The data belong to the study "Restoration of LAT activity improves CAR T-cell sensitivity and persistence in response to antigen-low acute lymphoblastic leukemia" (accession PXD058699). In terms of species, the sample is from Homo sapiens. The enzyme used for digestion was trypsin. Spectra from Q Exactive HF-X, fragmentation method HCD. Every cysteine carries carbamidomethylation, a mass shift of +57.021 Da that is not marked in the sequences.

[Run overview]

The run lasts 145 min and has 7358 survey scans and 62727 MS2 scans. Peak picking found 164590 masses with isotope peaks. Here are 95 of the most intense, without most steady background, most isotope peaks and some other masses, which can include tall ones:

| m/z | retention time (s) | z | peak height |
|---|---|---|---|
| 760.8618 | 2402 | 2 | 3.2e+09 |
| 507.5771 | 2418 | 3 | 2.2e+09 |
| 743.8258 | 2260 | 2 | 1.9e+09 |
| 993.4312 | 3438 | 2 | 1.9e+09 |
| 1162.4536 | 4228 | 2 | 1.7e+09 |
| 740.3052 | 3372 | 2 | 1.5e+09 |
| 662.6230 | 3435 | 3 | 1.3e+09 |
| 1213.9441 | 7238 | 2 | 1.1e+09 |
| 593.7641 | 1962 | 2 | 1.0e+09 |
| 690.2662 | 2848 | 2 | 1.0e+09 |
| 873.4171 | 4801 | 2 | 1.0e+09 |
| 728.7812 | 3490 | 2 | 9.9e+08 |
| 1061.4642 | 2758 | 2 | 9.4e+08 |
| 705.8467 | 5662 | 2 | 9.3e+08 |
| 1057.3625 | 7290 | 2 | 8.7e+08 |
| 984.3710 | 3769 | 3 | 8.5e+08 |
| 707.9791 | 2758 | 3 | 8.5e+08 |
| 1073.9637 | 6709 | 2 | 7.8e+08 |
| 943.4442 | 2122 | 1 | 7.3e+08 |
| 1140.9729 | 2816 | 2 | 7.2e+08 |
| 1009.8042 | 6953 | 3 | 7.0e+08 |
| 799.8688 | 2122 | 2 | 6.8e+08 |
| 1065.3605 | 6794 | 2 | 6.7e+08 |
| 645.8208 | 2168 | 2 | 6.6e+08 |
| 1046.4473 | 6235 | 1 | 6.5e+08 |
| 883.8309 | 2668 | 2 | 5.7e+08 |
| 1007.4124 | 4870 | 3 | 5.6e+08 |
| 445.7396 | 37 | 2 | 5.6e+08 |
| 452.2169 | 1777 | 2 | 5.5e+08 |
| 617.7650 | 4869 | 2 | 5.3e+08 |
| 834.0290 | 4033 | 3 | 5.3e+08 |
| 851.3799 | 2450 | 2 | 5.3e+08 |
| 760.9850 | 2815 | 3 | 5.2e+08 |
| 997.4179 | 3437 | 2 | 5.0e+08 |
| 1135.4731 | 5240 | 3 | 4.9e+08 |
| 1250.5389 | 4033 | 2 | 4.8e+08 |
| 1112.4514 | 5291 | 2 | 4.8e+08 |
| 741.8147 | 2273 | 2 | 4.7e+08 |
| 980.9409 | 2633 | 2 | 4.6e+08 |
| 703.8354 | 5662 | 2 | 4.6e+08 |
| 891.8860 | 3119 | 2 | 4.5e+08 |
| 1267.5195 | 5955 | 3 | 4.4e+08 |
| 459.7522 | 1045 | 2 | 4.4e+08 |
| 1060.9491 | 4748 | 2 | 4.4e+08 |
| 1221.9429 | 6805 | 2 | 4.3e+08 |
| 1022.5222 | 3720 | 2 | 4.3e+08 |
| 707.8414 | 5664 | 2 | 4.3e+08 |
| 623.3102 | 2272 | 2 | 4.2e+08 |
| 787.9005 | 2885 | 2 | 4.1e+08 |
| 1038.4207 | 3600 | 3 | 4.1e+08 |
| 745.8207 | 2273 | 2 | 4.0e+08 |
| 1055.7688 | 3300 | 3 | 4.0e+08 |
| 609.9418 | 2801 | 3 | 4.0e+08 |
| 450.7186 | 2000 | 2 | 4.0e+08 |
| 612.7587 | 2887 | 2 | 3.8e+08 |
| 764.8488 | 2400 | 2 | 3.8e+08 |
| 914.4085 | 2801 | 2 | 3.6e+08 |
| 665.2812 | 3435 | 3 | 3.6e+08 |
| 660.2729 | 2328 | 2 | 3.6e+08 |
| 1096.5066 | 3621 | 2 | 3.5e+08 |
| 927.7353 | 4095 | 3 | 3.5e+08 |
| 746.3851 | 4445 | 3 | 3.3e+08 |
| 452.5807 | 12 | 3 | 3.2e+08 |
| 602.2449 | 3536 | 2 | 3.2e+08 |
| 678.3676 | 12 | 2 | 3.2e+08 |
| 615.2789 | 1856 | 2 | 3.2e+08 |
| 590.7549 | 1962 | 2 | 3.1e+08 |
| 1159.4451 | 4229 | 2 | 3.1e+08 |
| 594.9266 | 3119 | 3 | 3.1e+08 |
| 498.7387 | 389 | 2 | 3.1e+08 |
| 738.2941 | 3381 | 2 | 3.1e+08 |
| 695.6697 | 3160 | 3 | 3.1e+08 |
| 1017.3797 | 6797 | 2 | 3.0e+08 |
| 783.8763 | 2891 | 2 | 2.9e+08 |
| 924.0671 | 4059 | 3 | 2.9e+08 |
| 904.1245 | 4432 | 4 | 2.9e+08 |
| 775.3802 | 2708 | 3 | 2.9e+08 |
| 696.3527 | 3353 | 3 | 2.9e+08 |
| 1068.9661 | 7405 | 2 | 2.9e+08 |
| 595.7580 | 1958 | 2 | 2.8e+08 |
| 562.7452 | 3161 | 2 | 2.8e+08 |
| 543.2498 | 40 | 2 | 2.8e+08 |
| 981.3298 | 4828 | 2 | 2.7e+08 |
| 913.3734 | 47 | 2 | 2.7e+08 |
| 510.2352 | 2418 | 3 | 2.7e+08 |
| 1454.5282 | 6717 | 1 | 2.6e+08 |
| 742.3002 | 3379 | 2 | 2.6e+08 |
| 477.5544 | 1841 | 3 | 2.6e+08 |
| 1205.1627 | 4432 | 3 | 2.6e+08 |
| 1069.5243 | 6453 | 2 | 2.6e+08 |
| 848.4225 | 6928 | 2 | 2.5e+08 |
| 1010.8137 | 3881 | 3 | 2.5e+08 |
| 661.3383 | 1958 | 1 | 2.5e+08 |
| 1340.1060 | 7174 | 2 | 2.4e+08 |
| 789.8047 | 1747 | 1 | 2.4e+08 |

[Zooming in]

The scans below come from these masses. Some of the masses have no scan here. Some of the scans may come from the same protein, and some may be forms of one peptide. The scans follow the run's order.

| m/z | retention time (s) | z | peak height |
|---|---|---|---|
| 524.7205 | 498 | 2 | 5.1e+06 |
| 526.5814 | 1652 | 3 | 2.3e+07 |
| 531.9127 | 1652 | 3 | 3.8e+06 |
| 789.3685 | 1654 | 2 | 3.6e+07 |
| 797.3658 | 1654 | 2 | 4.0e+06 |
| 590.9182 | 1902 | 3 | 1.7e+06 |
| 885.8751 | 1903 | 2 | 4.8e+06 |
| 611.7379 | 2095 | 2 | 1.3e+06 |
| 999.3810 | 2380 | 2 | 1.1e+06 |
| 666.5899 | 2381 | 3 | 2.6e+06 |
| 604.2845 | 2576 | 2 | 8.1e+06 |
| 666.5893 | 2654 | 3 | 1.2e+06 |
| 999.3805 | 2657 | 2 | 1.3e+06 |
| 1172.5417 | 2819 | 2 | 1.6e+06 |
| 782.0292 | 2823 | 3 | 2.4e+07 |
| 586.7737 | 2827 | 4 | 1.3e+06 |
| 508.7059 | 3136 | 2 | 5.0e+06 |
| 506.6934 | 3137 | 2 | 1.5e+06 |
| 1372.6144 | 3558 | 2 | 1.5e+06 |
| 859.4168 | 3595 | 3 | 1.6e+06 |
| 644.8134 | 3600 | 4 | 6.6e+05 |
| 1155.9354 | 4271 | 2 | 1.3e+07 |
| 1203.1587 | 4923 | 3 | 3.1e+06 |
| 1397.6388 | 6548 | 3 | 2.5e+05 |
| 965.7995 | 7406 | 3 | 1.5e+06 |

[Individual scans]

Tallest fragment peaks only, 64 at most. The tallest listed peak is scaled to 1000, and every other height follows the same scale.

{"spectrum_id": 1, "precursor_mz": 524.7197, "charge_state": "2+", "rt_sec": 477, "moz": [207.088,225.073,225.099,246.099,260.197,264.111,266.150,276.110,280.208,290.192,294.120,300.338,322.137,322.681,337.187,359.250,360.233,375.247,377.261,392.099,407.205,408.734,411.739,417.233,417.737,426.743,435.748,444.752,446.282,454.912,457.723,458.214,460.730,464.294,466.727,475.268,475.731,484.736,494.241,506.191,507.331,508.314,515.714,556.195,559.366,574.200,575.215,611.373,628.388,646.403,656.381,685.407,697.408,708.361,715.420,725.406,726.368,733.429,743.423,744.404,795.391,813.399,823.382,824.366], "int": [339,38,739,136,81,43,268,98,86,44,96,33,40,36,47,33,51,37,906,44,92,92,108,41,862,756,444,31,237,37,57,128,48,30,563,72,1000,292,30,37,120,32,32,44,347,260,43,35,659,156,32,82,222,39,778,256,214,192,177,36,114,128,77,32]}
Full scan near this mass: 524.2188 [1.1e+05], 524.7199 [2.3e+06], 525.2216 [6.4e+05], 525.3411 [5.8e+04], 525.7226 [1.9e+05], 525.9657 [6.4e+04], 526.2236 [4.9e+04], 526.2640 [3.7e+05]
Top hit: HSS[Phospho]IS[Phospho]PVR[Label:13C(6)]
Confidence: likely
Alternatives: HS[Phospho]SIS[Phospho]PVR[Label:13C(6)], long shot
The site of the modification is ambiguous.
Peak annotations (best match): prec-H3PO4^2 (475.73), y(3) (377.26), b(2) (225.10), y(5)-H3PO4 (559.37), b(2)-H2O (207.09), b(5)-H3PO4 (574.20), y(4)-H3PO4 (446.28), y(6)-H3PO4 (726.37), y(7)-H3PO4 (813.40), b(3)-H3PO4 (294.12), b(4)-H3PO4 (407.21), y(2) (280.21), y(3)-NH3 (360.23), b(3) (392.10), y(3)-H2O (359.25), prec-H2O^2 (515.71)

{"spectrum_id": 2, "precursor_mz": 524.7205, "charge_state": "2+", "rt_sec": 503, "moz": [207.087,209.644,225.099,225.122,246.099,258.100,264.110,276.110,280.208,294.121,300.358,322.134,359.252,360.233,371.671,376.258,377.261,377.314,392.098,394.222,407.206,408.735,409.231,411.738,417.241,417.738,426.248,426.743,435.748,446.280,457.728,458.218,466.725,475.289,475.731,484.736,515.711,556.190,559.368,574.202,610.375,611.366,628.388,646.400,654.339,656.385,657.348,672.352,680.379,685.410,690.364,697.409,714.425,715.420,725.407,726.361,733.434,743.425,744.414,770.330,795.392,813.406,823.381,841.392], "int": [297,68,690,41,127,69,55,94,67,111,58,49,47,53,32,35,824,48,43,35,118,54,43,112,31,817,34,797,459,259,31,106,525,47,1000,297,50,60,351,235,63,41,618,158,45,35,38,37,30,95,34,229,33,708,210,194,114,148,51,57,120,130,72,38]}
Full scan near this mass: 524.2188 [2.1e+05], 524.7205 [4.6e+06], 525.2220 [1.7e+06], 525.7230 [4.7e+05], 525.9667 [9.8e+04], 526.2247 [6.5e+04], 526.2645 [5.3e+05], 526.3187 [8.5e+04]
Top hit: HS[Phospho]SIS[Phospho]PVR[Label:13C(6)]
Confidence: toss-up
Alternatives: HSS[Phospho]IS[Phospho]PVR[Label:13C(6)], toss-up
The site of the modification is ambiguous.
Peak annotations (best match): prec-H3PO4^2 (475.73), y(3) (377.26), y(5)-H3PO4 (559.37), b(2)-H3PO4 (207.09), y(4)-H3PO4 (446.28), b(5)-H3PO4 (574.20), y(6)-H2O (726.36), y(6)-H3PO4 (646.40), y(7)-H3PO4 (813.41), b(4)-H3PO4 (407.21), b(3)-H3PO4 (294.12), y(2) (280.21), b(7)-H3PO4 (770.33), y(3)-NH3 (360.23), prec-H2O^2 (515.71), y(3)-H2O (359.25), b(3) (392.10), y(5) (657.35)

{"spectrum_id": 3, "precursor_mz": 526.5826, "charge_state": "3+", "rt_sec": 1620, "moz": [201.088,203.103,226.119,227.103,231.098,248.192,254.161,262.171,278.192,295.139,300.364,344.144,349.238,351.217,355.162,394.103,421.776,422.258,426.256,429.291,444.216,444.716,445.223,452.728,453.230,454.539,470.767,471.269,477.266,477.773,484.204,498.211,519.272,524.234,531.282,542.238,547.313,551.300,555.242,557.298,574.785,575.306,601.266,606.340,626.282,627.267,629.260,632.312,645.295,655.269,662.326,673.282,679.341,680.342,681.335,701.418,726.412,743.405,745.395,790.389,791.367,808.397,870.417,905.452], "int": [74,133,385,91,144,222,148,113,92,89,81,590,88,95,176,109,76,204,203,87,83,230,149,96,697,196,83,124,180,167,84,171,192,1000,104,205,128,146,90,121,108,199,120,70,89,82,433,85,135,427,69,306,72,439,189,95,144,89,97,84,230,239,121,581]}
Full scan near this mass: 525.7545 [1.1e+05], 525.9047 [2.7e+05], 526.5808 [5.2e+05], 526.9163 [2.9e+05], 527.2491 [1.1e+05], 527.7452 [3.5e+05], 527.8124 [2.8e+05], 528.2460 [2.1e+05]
Top hit: R[Label:13C(6)]T[Phospho]PTMPQEEAAEK[Label:2H(4)]
Confidence: near certain
Peak annotations: b(4)-H2O (524.23), y(8)^2 (453.23), b(2) (344.14), y(8) (905.45), y(6) (680.34), b(5)-H2O (655.27), PQ internal (226.12), b(5) (673.28), y(7) (808.40), y(7)-NH3 (791.37), y(8)-NH3^2 (444.72), b(4) (542.24), y(4) (422.26), b(5)-H3PO4 (575.31), PQE internal (355.16), y(5) (551.30), y(2)-H2O (262.17), y(3) (351.22), PQEEA internal (555.24), PQEEAA internal (626.28), PQEE internal (484.20), y(7)-H2O (790.39), y(8)-H2O^2 (444.22), EA internal (201.09), y(6)-H2O (662.33)

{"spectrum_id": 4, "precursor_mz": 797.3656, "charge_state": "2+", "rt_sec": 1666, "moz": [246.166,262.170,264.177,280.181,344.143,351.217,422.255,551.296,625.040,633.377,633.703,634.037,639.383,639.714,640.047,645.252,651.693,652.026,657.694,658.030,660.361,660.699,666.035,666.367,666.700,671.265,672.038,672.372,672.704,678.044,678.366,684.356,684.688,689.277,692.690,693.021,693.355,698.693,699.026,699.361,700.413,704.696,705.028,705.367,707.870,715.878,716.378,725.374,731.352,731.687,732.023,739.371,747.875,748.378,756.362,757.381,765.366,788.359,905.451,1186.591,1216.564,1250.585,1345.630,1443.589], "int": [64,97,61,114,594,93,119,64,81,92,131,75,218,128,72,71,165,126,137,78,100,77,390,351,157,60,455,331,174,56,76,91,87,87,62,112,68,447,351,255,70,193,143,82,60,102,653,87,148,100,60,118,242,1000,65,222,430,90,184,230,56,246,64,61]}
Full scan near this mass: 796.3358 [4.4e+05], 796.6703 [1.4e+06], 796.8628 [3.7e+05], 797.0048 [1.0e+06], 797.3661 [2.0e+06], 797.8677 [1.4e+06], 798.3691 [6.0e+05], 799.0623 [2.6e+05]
Against scan 3, this peptide measures about 15.99 Da heavier. Shared peaks include scan 3's b(2), y(3), y(4), y(5) and y(8). Moved by the same mass: scan 3's b(5) to 689.28.
Top hit: R[Label:13C(6)]T[Phospho]PTM[Oxidation]PQEEAAEK[Label:2H(4)]
Confidence: near certain
Peak annotations: prec-H3PO4^2 (748.38), b(2) (344.14), prec-CH4SO^2 (765.37), y(11) (1250.59), y(11)-CH4SO (1186.59), y(8) (905.45), y(4) (422.26), y(2) (280.18), y(2)-H2O (262.17), y(3) (351.22), prec-H2O^2 (788.36), b(5) (689.28), y(5) (551.30), b(2)-H3PO4 (246.17), b(12) (1443.59), b(5)-H2O (671.27), b(11)-H3PO4 (1216.56)

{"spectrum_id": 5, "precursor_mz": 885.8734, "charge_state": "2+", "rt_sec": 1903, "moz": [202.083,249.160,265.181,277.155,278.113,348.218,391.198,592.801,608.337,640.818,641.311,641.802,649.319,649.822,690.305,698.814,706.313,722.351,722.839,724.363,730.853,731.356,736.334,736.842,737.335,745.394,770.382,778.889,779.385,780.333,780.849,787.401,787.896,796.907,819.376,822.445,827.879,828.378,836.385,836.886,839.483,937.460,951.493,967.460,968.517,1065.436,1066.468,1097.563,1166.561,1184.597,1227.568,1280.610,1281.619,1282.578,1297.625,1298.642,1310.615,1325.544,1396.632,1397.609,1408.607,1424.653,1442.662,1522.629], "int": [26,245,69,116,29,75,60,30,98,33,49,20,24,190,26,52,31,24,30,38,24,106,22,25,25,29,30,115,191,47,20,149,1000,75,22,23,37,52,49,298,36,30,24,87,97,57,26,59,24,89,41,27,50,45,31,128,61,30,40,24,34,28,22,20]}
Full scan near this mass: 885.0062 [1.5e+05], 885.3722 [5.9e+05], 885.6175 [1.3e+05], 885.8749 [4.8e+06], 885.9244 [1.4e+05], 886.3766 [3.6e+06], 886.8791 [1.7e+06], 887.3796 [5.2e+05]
Top hit: LYNSEES[Phospho]R[Label:13C(6)]PYT[Phospho]NK[Label:2H(4)]
Confidence: very likely
Alternatives: LYNS[Phospho]EESR[Label:13C(6)]PYT[Phospho]NK[Label:2H(4)], long shot
The site of the modification is ambiguous.
Peak annotations (best match): prec-H3PO4^2 (836.89), a(2) (249.16), b(2) (277.16), y(5)-H3PO4 (608.34), b(8)-H3PO4 (967.46), y(3)-H3PO4 (348.22), y(2) (265.18), b(3) (391.20), b(8) (1065.44), y(11)-H3PO4^2 (698.81), y(10)-H3PO4 (1282.58), b(10)-H3PO4 (1227.57), y(5) (706.31), b(10) (1325.54), y(7)-H3PO4 (937.46), b(12)-H3PO4 (1522.63)

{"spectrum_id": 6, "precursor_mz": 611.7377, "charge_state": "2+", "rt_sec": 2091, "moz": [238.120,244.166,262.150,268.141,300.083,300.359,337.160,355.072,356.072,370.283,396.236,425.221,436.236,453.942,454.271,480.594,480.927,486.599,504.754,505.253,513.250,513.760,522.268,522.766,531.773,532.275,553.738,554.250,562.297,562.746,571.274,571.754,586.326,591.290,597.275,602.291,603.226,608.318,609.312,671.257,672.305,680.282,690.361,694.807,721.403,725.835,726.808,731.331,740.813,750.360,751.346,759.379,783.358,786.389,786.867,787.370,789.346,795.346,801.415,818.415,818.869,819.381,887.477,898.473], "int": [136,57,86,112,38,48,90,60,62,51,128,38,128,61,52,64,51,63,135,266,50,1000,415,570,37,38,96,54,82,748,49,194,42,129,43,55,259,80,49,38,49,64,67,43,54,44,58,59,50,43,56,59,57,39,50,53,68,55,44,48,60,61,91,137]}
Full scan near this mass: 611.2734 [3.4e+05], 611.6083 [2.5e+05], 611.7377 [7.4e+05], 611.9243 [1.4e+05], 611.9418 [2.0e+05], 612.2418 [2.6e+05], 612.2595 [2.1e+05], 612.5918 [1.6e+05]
Top hit: [Gln->pyro-Glu]-QRS[Phospho]VS[Phospho]PYSR
Confidence: near certain
Peak annotations: prec-H3PO4^2 (562.75), y(4) (522.27), prec-NH3^2 (603.23), y(5)-H3PO4 (591.29), b(4)-H3PO4 (436.24), b(2) (268.14), b(3)-H3PO4 (337.16), y(2) (262.15), y(6)-H3PO4 (690.36), y(3) (425.22), y(5)-H2O (671.26)

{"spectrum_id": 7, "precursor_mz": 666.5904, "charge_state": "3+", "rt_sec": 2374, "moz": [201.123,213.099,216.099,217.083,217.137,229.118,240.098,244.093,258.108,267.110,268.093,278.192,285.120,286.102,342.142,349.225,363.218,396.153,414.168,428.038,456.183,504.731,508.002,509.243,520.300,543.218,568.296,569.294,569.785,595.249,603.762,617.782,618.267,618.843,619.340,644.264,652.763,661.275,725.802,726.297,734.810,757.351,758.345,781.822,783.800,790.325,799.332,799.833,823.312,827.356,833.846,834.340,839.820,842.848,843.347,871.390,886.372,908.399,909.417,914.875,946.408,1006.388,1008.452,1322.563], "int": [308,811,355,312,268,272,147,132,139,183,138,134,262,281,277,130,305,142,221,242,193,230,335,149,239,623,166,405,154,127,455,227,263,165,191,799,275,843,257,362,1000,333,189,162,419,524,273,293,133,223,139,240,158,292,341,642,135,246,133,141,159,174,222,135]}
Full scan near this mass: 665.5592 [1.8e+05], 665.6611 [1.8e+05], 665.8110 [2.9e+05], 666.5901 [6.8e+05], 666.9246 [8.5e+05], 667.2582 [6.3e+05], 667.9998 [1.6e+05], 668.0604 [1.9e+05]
Top hit: AGSSEFDS[Phospho]EHNLTSNEGH
Confidence: near certain
Peak annotations: y(13)-H3PO4^2 (734.81), y(12)-H3PO4^2 (661.28), y(2) (213.10), y(6) (644.26), y(8) (871.39), y(5) (543.22), y(11)-H3PO4^2 (603.76), y(13)^2 (783.80), b(3) (216.10), y(15)-H3PO4^2 13C (843.35), y(7) (757.35), SE internal (217.08), y(14)-H3PO4^2 13C (799.83), y(15)-H3PO4^2 (842.85), y(3) (342.14), y(14)-H3PO4^2 (799.33), b(4)-H2O (285.12), y(9)^2 (504.73), y(9) (1008.45), y(4) (456.18), EH internal (267.11), y(17)-H3PO4^2 (914.88), y(16)-H3PO4^2 (886.37), NE internal (244.09)

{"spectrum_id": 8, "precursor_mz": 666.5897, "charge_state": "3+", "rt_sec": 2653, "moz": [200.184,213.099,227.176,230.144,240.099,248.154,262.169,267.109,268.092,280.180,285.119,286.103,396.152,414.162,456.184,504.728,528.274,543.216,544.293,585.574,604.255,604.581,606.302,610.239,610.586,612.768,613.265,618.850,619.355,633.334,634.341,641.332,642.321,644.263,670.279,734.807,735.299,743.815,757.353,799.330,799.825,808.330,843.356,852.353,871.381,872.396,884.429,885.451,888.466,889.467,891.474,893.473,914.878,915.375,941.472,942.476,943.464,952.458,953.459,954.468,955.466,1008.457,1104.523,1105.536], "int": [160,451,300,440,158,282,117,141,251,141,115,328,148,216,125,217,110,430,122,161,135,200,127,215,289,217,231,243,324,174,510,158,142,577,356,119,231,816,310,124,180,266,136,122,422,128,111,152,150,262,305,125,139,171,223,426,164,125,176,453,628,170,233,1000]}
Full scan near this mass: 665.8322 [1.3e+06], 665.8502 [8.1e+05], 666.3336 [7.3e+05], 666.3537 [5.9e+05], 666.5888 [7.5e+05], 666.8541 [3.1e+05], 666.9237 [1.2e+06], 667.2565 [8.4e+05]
Same precursor as scan 7, but 5 min later. A modification may sit on another residue here, which would move the fragments between the two sites. Shared peaks include that scan's y(2), y(4), y(5), y(6), y(7), y(8), y(9) and y(9)^2.
Top hit: AGS[Phospho]SEFDSEHNLTSNEGH
Confidence: toss-up
Alternatives: AGSS[Phospho]EFDSEHNLTSNEGH, toss-up
The site of the modification is ambiguous.
Peak annotations (best match): y(13)^2 (743.82), y(6) (644.26), y(2) (213.10), y(5) (543.22), y(8) (871.38), y(12)^2 (670.28), y(7) (757.35), y(14)^2 (808.33), y(13)-NH3^2 (735.30), y(11)^2 13C (613.27), y(9)^2 (504.73), y(11)^2 (612.77), b(5)-H3PO4 (414.16), y(14)-NH3^2 (799.83), y(17)-H3PO4^2 13C (915.38), y(9) (1008.46), y(17)-H3PO4^2 (914.88), y(11)-NH3^2 (604.26), y(4) (456.18), y(14)-H2O^2 (799.33), y(13)-H2O^2 (734.81), b(4)-H3PO4 (285.12)

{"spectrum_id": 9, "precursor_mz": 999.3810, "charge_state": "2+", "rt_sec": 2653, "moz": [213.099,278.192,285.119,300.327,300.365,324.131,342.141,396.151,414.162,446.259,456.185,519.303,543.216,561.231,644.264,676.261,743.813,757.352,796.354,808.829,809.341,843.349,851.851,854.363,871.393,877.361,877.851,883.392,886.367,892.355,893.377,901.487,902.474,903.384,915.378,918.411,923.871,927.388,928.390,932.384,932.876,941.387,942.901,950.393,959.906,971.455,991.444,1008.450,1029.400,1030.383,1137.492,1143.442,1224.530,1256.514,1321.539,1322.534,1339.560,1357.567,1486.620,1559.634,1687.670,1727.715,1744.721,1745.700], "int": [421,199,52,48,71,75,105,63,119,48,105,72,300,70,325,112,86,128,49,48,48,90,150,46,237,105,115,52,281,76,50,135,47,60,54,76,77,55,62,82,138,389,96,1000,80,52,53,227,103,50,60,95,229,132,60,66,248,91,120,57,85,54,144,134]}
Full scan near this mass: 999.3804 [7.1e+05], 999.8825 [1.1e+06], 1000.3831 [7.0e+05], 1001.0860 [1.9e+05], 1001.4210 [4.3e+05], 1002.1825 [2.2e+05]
Same neutral mass as scan 7, in a different charge state, but 5 min later. A modification may sit on another residue here, which would move the fragments between the two sites. Recurring here: that scan's y(2), y(3), y(4), y(5), y(6), y(7), y(8) and y(9).
Top hit: AGS[Phospho]SEFDSEHNLTSNEGH
Confidence: very likely
Alternatives: AGSS[Phospho]EFDSEHNLTSNEGH, long shot
The site of the modification is ambiguous.
Peak annotations (best match): prec-H3PO4^2 (950.39), y(2) (213.10), y(6) (644.26), y(5) (543.22), y(16)-H3PO4^2 (886.37), y(12) (1339.56), y(8) (871.39), y(11) (1224.53), y(9) (1008.45), y(15)^2 (851.85), b(17)-H3PO4 (1744.72), b(12)-H3PO4 (1256.51), y(7) (757.35), y(13) (1486.62), b(5)-H3PO4 (414.16), b(7)-H3PO4 (676.26), y(3) (342.14), y(4) (456.19), b(10)-H3PO4 (1029.40), b(11)-H3PO4 (1143.44), b(13)-H3PO4 (1357.57), y(13)^2 (743.81), y(3)-H2O (324.13), b(6)-H3PO4 (561.23), y(12)-NH3 (1322.53), y(10) (1137.49), y(12)-H2O (1321.54), b(4)-H3PO4 (285.12), y(8)-NH3 (854.36)

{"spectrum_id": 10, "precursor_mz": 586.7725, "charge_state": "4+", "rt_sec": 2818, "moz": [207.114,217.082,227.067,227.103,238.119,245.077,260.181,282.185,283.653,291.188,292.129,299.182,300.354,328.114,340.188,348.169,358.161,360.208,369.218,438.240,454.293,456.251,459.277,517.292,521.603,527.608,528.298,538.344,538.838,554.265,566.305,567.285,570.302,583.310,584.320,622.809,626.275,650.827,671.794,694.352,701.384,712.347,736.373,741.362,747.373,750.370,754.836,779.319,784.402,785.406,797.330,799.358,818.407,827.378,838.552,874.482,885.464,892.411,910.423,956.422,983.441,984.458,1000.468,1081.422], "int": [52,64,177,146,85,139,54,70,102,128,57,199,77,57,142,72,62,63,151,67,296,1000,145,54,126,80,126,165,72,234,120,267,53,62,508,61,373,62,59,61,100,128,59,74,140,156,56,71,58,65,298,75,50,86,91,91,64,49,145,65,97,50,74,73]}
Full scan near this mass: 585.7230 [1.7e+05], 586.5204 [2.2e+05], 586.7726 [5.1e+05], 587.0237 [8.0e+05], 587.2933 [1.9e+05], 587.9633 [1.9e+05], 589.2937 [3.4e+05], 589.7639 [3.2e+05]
Top hit: R[Label:13C(6)]QS[Phospho]VS[Phospho]PPYK[Label:2H(4)]EPSAYQSSTR[Label:13C(6)]
Confidence: near certain
Peak annotations: y(4) (456.25), b(5)-H3PO4 (626.28), y(5)-NH3 (567.29), b(13)-H3PO4^2 (750.37), y(3) (369.22), EP internal (227.10), b(4)-H3PO4 (459.28), y(6) (747.37), b(2) (291.19), y(5)-H2O (566.31), y(5)-H2O^2 (283.65), b(8)-H3PO4 (983.44), b(13)^2 (799.36), b(8) (1081.42), y(2) (282.19), y(4)-H2O (438.24), b(3)-H3PO4 (360.21), b(10)-H3PO4^2 (622.81), b(10)^2 (671.79), YQ internal (292.13), b(12)-H2O^2 (754.84), y(7) (818.41)

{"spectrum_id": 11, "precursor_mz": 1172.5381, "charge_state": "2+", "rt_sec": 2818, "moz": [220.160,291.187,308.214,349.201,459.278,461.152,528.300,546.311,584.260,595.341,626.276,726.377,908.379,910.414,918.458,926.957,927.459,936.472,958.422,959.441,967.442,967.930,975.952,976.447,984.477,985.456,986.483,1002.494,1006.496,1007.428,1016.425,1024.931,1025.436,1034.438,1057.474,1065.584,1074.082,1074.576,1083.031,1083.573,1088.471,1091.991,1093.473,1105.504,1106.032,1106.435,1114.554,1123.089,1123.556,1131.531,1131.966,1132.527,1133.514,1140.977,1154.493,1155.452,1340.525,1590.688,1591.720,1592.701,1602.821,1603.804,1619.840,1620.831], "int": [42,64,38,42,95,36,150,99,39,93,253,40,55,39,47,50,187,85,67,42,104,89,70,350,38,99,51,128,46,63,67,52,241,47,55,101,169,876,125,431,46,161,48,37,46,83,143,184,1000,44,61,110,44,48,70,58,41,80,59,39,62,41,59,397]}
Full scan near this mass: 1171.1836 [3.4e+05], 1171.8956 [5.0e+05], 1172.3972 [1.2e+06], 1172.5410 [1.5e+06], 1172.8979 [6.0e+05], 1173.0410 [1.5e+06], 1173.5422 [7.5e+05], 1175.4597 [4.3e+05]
Top hit: R[Label:13C(6)]QS[Phospho]VS[Phospho]PPYK[Label:2H(4)]EPSAYQSSTR[Label:13C(6)]
Confidence: very likely
Peak annotations: prec-H3PO4^2 (1123.56), y(14) (1620.83), b(5)-H3PO4 (626.28), y(9) (1002.49), y(9)-NH3 (985.46), b(4)-H3PO4 (459.28), b(2) (291.19), y(14)-H2O (1602.82), y(10) (1131.53), y(14)-NH3 (1603.80), y(9)-H2O (984.48)

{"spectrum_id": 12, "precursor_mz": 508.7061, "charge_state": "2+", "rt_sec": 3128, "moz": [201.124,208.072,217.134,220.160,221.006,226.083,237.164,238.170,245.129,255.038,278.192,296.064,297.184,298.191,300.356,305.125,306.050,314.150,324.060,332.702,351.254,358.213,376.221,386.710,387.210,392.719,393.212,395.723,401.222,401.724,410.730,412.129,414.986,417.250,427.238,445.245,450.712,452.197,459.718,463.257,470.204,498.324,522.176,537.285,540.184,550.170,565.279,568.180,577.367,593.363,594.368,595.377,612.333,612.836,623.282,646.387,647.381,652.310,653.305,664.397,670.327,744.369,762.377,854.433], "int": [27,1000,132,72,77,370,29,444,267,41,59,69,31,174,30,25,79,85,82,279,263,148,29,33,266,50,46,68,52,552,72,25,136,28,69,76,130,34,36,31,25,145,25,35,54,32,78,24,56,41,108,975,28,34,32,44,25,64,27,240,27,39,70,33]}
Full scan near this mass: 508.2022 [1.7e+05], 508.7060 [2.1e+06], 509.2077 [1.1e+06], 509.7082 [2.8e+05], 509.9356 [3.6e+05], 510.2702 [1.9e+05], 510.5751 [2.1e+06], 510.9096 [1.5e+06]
Top hit: S[Phospho]SS[Phospho]PFLSK[Label:2H(4)]
Confidence: likely
Alternatives: SS[Phospho]S[Phospho]PFLSK[Label:2H(4)], long shot
The site of the modification is ambiguous.
Peak annotations (best match): y(5) (595.38), y(2) (238.17), y(6)-H3PO4^2 (332.70), y(3) (351.25), y(6)-H3PO4 (664.40), y(5)^2 (298.19), PFL internal (358.21), y(4) (498.32), b(3)-H3PO4 (324.06), PFLS internal (445.25), y(2)-H2O (220.16), y(6) (762.38), y(5)-H2O (577.37), b(2) (255.04), y(6)-H2O (744.37), prec-H3PO4^2 (459.72), y(7)-H3PO4^2 (376.22), S[Phospho]PF internal (412.13), b(5)-H3PO4 (568.18)

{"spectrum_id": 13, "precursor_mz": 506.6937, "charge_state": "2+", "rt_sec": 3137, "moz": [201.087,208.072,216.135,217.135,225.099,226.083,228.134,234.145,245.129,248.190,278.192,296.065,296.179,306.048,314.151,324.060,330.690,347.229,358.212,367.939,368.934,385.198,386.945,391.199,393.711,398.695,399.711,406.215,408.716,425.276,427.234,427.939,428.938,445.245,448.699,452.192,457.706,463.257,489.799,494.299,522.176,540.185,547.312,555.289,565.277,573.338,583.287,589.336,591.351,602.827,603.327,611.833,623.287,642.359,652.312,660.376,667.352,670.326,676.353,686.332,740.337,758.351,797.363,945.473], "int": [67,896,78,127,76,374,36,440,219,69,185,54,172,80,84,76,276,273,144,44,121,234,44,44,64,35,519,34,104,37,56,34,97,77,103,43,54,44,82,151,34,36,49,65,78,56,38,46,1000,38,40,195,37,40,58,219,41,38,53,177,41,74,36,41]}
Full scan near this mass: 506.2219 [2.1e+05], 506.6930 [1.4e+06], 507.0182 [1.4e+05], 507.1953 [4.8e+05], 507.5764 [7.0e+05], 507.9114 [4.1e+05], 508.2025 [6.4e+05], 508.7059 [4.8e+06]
Top hit: S[Phospho]SS[Phospho]PFLSK
Confidence: toss-up
Alternatives: SS[Phospho]S[Phospho]PFLSK, toss-up
The site of the modification is ambiguous.
Peak annotations (best match): y(5) (591.35), y(2) (234.15), y(6)-H3PO4^2 (330.69), y(3) (347.23), y(6)-H3PO4 (660.38), y(5)^2 (296.18), y(4) (494.30), PFL internal (358.21), y(2)-H2O (216.14), PFLS internal (445.25), b(3)-H3PO4 (324.06), y(6) (758.35), y(5)-H2O (573.34), prec-H3PO4^2 (457.71), y(6)-H2O (740.34)

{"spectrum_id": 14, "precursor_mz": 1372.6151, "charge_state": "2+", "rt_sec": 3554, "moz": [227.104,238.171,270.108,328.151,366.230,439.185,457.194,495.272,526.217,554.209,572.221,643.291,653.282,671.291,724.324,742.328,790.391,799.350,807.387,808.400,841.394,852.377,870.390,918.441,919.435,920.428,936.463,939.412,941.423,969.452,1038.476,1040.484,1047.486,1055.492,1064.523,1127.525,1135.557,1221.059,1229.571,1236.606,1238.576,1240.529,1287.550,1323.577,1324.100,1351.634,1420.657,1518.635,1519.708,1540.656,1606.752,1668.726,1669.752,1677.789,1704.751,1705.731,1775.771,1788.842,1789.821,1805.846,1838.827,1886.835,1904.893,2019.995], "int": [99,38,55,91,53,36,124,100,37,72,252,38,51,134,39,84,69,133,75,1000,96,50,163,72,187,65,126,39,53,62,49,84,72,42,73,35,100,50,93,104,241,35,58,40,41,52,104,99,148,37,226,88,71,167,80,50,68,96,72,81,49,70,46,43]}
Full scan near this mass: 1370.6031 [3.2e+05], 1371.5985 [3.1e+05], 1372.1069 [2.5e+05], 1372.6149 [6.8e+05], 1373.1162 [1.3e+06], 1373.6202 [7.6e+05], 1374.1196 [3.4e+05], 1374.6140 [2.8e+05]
Top hit: AVPETEDVQASVS[Phospho]DTAQQPSEEQSK[Label:2H(4)]
Confidence: near certain
Peak annotations: y(7) (808.40), PETED internal (572.22), y(23)-H3PO4^2 (1238.58), y(15)-H3PO4 (1606.75), y(8)-NH3 (919.44), y(16)-H3PO4 (1677.79), y(14)-H3PO4 (1519.71), PETEDV internal (671.29), y(8) (936.46), PETE internal (457.19), y(11) (1236.61), y(13)-H3PO4 (1420.66), y(10) (1135.56), y(4) (495.27), y(13) (1518.64), PE internal (227.10), b(8) (841.39), PET internal (328.15), b(10) (1040.48), b(7) (742.33), y(17)-H3PO4 (1805.85), y(15) (1704.75), y(9) (1064.52), y(9)-NH3 (1047.49), y(8)-H2O (918.44), y(7)-H2O (790.39), y(16) (1775.77), b(9) (969.45), y(23)^2 (1287.55), y(3) (366.23), y(12) (1351.63), b(18)-H3PO4 (1838.83), b(7)-H2O (724.32), y(2) (238.17), b(11) (1127.53)

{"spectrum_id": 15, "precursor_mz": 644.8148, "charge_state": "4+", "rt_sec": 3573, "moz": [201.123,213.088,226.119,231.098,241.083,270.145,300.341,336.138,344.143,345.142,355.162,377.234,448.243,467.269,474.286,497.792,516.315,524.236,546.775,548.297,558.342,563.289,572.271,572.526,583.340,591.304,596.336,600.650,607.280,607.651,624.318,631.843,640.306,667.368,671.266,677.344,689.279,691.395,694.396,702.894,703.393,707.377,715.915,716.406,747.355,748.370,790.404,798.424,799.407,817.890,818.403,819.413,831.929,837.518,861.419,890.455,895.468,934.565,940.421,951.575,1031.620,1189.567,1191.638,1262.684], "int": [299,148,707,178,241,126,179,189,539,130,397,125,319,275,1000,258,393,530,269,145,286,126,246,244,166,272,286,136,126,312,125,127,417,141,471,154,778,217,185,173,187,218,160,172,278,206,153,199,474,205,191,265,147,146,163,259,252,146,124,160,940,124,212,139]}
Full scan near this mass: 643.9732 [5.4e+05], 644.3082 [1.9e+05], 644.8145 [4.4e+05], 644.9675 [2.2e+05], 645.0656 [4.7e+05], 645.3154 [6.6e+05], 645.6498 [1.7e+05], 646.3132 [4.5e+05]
Top hit: R[Label:13C(6)]T[Phospho]PTM[Oxidation]PQEEAAACPPHILPPEK[Label:2H(4)]
Confidence: near certain
Peak annotations: y(4) (474.29), y(9) (1031.62), b(5) (689.28), PQ internal (226.12), b(2) (344.14), b(4)-H2O (524.24), b(5)-H2O (671.27), prec-H2O^4 (640.31), PQE internal (355.16), y(9)^2 (516.32), PPHIL internal (558.34), y(10)^2 (596.34), b(5)-H3PO4 (591.30), y(10) (1191.64), b(5)-H2O^2 (336.14), y(13)^2 13C (703.39), y(13)^2 (702.89), y(15)^2 (831.93), y(7) (837.52), y(8) (934.57), y(12)^2 (667.37), y(11) (1262.68), b(5)^2 (345.14), y(11)^2 (631.84), y(3) (377.23)

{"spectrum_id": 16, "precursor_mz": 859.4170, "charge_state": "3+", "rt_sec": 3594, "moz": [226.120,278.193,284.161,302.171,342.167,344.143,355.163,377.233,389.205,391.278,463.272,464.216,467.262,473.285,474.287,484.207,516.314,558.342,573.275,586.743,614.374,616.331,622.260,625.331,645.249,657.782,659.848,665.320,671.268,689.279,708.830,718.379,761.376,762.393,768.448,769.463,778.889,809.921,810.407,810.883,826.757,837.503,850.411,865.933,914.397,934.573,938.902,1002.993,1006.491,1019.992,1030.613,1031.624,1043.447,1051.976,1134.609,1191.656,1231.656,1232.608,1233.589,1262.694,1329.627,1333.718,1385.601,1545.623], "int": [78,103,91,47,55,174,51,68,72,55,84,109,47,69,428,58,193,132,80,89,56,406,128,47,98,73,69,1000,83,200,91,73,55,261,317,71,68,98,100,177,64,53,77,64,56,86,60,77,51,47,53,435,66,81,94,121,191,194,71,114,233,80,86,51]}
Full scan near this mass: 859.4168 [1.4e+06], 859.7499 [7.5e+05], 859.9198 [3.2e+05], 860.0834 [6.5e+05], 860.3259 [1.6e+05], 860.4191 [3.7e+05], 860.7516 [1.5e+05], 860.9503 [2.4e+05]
Same neutral mass as scan 15, in a different charge state and at about the same time. Recurring here: scan 15's y(3), y(4), y(7), y(8), y(9), y(9)^2, y(10) and y(11).
Top hit: R[Label:13C(6)]T[Phospho]PTM[Oxidation]PQEEAAACPPHILPPEK[Label:2H(4)]
Confidence: very likely
Peak annotations: y(9) (1031.62), y(4) (474.29), b(5) (689.28), y(9)^2 (516.31), b(2) (344.14), PPHIL internal (558.34), b(10)^2 (622.26), y(10) (1191.66), y(11) (1262.69), b(9)^2 (586.74), y(8) (934.57), b(12) (1385.60), b(5)-H2O (671.27), b(18)^2 (1051.98), b(10)-H3PO4^2 (573.28), y(12) (1333.72), b(18)-H3PO4^2 (1002.99), b(11)^2 (657.78), y(3) (377.23), b(8) (1043.45), prec-H3PO4^3 (826.76), b(16)^2 (938.90), PQEE internal (484.21), b(7) (914.40), y(7) (837.50), b(13) (1545.62), PQE internal (355.16)

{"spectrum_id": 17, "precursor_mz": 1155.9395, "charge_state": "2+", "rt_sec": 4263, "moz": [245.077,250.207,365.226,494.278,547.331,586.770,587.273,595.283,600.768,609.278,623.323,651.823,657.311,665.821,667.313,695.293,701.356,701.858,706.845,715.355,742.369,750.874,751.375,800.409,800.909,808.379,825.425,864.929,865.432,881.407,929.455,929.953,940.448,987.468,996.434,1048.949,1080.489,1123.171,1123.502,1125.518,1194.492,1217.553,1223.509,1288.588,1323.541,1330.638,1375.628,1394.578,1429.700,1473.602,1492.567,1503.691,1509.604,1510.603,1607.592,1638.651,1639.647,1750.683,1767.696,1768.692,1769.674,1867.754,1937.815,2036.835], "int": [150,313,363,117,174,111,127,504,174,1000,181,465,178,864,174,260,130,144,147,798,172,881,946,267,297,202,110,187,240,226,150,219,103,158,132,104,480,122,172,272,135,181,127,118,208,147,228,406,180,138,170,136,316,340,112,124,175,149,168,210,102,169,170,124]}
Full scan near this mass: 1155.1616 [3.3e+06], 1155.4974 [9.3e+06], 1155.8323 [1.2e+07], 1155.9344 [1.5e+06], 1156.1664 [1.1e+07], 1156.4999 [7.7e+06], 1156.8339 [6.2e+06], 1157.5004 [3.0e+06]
Top hit: QDDS[Phospho]PSGASYGQDYDLS[Phospho]PSR[Label:13C(6)]
Confidence: very likely
Alternatives: QDDSPS[Phospho]GASYGQDYDLS[Phospho]PSR[Label:13C(6)], long shot
The site of the modification is ambiguous.
Peak annotations (best match): y(3) (365.23), y(10)-H3PO4 (1125.52), y(12)-H3PO4 (1375.63), y(16)-NH3 (1768.69), y(5)-H3PO4 (547.33), y(12) (1473.60), y(14)-H3PO4 (1503.69), y(10) (1223.51), y(11)-H3PO4 (1288.59), y(7)-H3PO4 (825.43), y(8)-H3PO4 (940.45)

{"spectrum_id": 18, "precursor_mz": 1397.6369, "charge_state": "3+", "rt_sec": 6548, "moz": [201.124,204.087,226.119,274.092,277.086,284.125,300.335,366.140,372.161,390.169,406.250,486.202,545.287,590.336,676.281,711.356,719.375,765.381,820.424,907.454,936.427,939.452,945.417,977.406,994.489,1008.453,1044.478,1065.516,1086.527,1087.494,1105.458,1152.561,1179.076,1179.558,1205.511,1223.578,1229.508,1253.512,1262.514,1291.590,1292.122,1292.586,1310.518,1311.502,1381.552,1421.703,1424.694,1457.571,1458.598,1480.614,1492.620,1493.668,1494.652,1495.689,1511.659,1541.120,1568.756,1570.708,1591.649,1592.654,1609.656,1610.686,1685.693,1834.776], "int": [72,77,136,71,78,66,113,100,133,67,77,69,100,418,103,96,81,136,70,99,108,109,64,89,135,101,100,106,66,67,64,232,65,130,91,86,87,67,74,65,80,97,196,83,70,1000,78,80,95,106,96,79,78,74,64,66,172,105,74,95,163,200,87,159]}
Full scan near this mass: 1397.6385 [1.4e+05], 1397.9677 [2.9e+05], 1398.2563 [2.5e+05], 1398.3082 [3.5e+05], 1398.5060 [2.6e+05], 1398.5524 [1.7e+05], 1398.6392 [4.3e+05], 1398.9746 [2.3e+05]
Top hit: VPPSS[Phospho]PATQVCFEEPQPSTSTSDLFPTASASSTEPSPAGR[Label:13C(6)]
Confidence: likely
Alternatives: VPPS[Phospho]SPATQVCFEEPQPSTSTSDLFPTASASSTEPSPAGR[Label:13C(6)], long shot; VPPSSPAT[Phospho]QVCFEEPQPSTSTSDLFPTASASSTEPSPAGR[Label:13C(6)], long shot
The site of the modification is ambiguous.
Peak annotations (best match): y(15) (1421.70), y(6) (590.34), y(12) (1152.56), y(16) (1568.76), b(14) (1609.66), b(16) (1834.78), PQ internal (226.12), y(10) (994.49), b(13) (1480.61), y(11) (1065.52), b(10) (1044.48), y(9) (907.45), y(15)^2 (711.36), b(14)-NH3 (1592.65), y(13) (1223.58), y(7) (719.38), y(4) (406.25), b(14)-H2O (1591.65), y(8) (820.42), y(24)^2 (1179.08), b(9) (945.42), b(14)-H3PO4 (1511.66)

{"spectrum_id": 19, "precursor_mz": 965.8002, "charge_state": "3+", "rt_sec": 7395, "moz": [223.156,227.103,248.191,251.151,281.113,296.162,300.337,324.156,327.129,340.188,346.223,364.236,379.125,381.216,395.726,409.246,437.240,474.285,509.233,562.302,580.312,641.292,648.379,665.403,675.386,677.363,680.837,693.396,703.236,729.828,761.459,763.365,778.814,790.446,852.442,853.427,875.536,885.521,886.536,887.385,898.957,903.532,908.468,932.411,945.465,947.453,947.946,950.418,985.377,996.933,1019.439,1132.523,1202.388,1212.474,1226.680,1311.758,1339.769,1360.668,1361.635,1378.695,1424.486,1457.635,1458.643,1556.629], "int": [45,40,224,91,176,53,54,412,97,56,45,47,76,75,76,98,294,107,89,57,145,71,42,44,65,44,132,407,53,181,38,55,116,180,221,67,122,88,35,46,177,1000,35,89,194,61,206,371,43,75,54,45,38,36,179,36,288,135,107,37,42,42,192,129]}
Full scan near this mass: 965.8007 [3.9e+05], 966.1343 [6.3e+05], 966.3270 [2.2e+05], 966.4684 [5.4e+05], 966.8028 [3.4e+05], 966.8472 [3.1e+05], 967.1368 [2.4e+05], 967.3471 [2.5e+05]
Top hit: HLLTDLPLPPELPGGDLS[Phospho]PPDS[Phospho]PEPK[Label:2H(4)]
Confidence: near certain
Peak annotations: b(8) (903.53), PPE internal (324.16), b(6) (693.40), y(8) (950.42), LPPE internal (437.24), b(12) (1339.77), y(2) (248.19), y(8)-H3PO4 (852.44), y(18)-H3PO4^2 (947.95), y(14)-H3PO4 (1458.64), y(14)-H3PO4^2 (729.83), b(7) (790.45), b(11) (1226.68), b(5) (580.31), y(14) (1556.63), a(8) (875.54), y(14)^2 (778.81), y(4) (474.29), PGGD internal (327.13), b(2) (251.15), y(8)-H2O (932.41), b(8)-H2O (885.52), b(7)^2 (395.73), y(18)^2 (996.93), y(5) (641.29), b(6)-H2O (675.39), b(5)-H2O (562.30), PEL internal (340.19), y(9)-H3PO4 (1019.44), PPDS[Phospho]PE internal (703.24), b(3) (364.24), y(10)-H3PO4 (1132.52), a(2) (223.16), b(3)-H2O (346.22), a(6) (665.40), PE internal (227.10)

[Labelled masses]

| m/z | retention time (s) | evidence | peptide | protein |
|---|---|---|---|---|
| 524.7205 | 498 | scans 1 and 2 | HSS[Phospho]IS[Phospho]PVR[Label:13C(6)] (site uncertain) | CDK12 |
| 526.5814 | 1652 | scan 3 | R[Label:13C(6)]T[Phospho]PTMPQEEAAEK[Label:2H(4)] | a variant or close relative of CDK12 |
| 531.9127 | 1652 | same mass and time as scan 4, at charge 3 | R[Label:13C(6)]T[Phospho]PTM[Oxidation]PQEEAAEK[Label:2H(4)] | a variant or close relative of CDK12 |
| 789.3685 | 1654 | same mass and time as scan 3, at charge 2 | R[Label:13C(6)]T[Phospho]PTMPQEEAAEK[Label:2H(4)] | a variant or close relative of CDK12 |
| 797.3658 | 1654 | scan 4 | R[Label:13C(6)]T[Phospho]PTM[Oxidation]PQEEAAEK[Label:2H(4)] | a variant or close relative of CDK12 |
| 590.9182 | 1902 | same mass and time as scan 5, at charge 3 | LYNSEES[Phospho]R[Label:13C(6)]PYT[Phospho]NK[Label:2H(4)] (site uncertain) | CDK12 |
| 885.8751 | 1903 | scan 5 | LYNSEES[Phospho]R[Label:13C(6)]PYT[Phospho]NK[Label:2H(4)] (site uncertain) | CDK12 |
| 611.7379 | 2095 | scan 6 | [Gln->pyro-Glu]-QRS[Phospho]VS[Phospho]PYSR | CDK12 |
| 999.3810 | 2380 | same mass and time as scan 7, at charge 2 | AGSSEFDS[Phospho]EHNLTSNEGH | RASAL3 |
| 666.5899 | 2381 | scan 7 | AGSSEFDS[Phospho]EHNLTSNEGH | RASAL3 |
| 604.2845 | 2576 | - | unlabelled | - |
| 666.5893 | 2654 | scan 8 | AGS[Phospho]SEFDSEHNLTSNEGH (site uncertain) | RASAL3 |
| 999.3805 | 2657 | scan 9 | AGS[Phospho]SEFDSEHNLTSNEGH (site uncertain) | RASAL3 |
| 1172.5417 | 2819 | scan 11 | R[Label:13C(6)]QS[Phospho]VS[Phospho]PPYK[Label:2H(4)]EPSAYQSSTR[Label:13C(6)] | CDK12 |
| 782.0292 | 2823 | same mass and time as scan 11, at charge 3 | R[Label:13C(6)]QS[Phospho]VS[Phospho]PPYK[Label:2H(4)]EPSAYQSSTR[Label:13C(6)] | CDK12 |
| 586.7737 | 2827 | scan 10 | R[Label:13C(6)]QS[Phospho]VS[Phospho]PPYK[Label:2H(4)]EPSAYQSSTR[Label:13C(6)] | CDK12 |
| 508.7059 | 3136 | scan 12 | S[Phospho]SS[Phospho]PFLSK[Label:2H(4)] (site uncertain) | CDK12 |
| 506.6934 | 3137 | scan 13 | S[Phospho]SS[Phospho]PFLSK (site uncertain) | CDK12 |
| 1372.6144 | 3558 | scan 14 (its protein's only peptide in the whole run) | AVPETEDVQASVS[Phospho]DTAQQPSEEQSK[Label:2H(4)] | ZFAND6 (rests on one peptide) |
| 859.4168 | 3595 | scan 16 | R[Label:13C(6)]T[Phospho]PTM[Oxidation]PQEEAAACPPHILPPEK[Label:2H(4)] | CDK12 |
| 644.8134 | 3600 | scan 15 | R[Label:13C(6)]T[Phospho]PTM[Oxidation]PQEEAAACPPHILPPEK[Label:2H(4)] | CDK12 |
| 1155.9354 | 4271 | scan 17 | QDDS[Phospho]PSGASYGQDYDLS[Phospho]PSR[Label:13C(6)] (site uncertain) | CDK12 |
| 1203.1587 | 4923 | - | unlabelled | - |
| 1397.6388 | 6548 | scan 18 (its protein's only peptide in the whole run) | VPPSS[Phospho]PATQVCFEEPQPSTSTSDLFPTASASSTEPSPAGR[Label:13C(6)] (site uncertain) | CHFR (rests on one peptide) |
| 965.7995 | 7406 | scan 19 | HLLTDLPLPPELPGGDLS[Phospho]PPDS[Phospho]PEPK[Label:2H(4)] | CDK12 |

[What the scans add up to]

- Scans 1, 2, 3, 4, 5, 6, 10, 11, 12, 13, 15, 16, 17 and 19: 9 peptides of Cyclin-dependent kinase 12 (CDK12, Q9NYV4) or of its close relatives.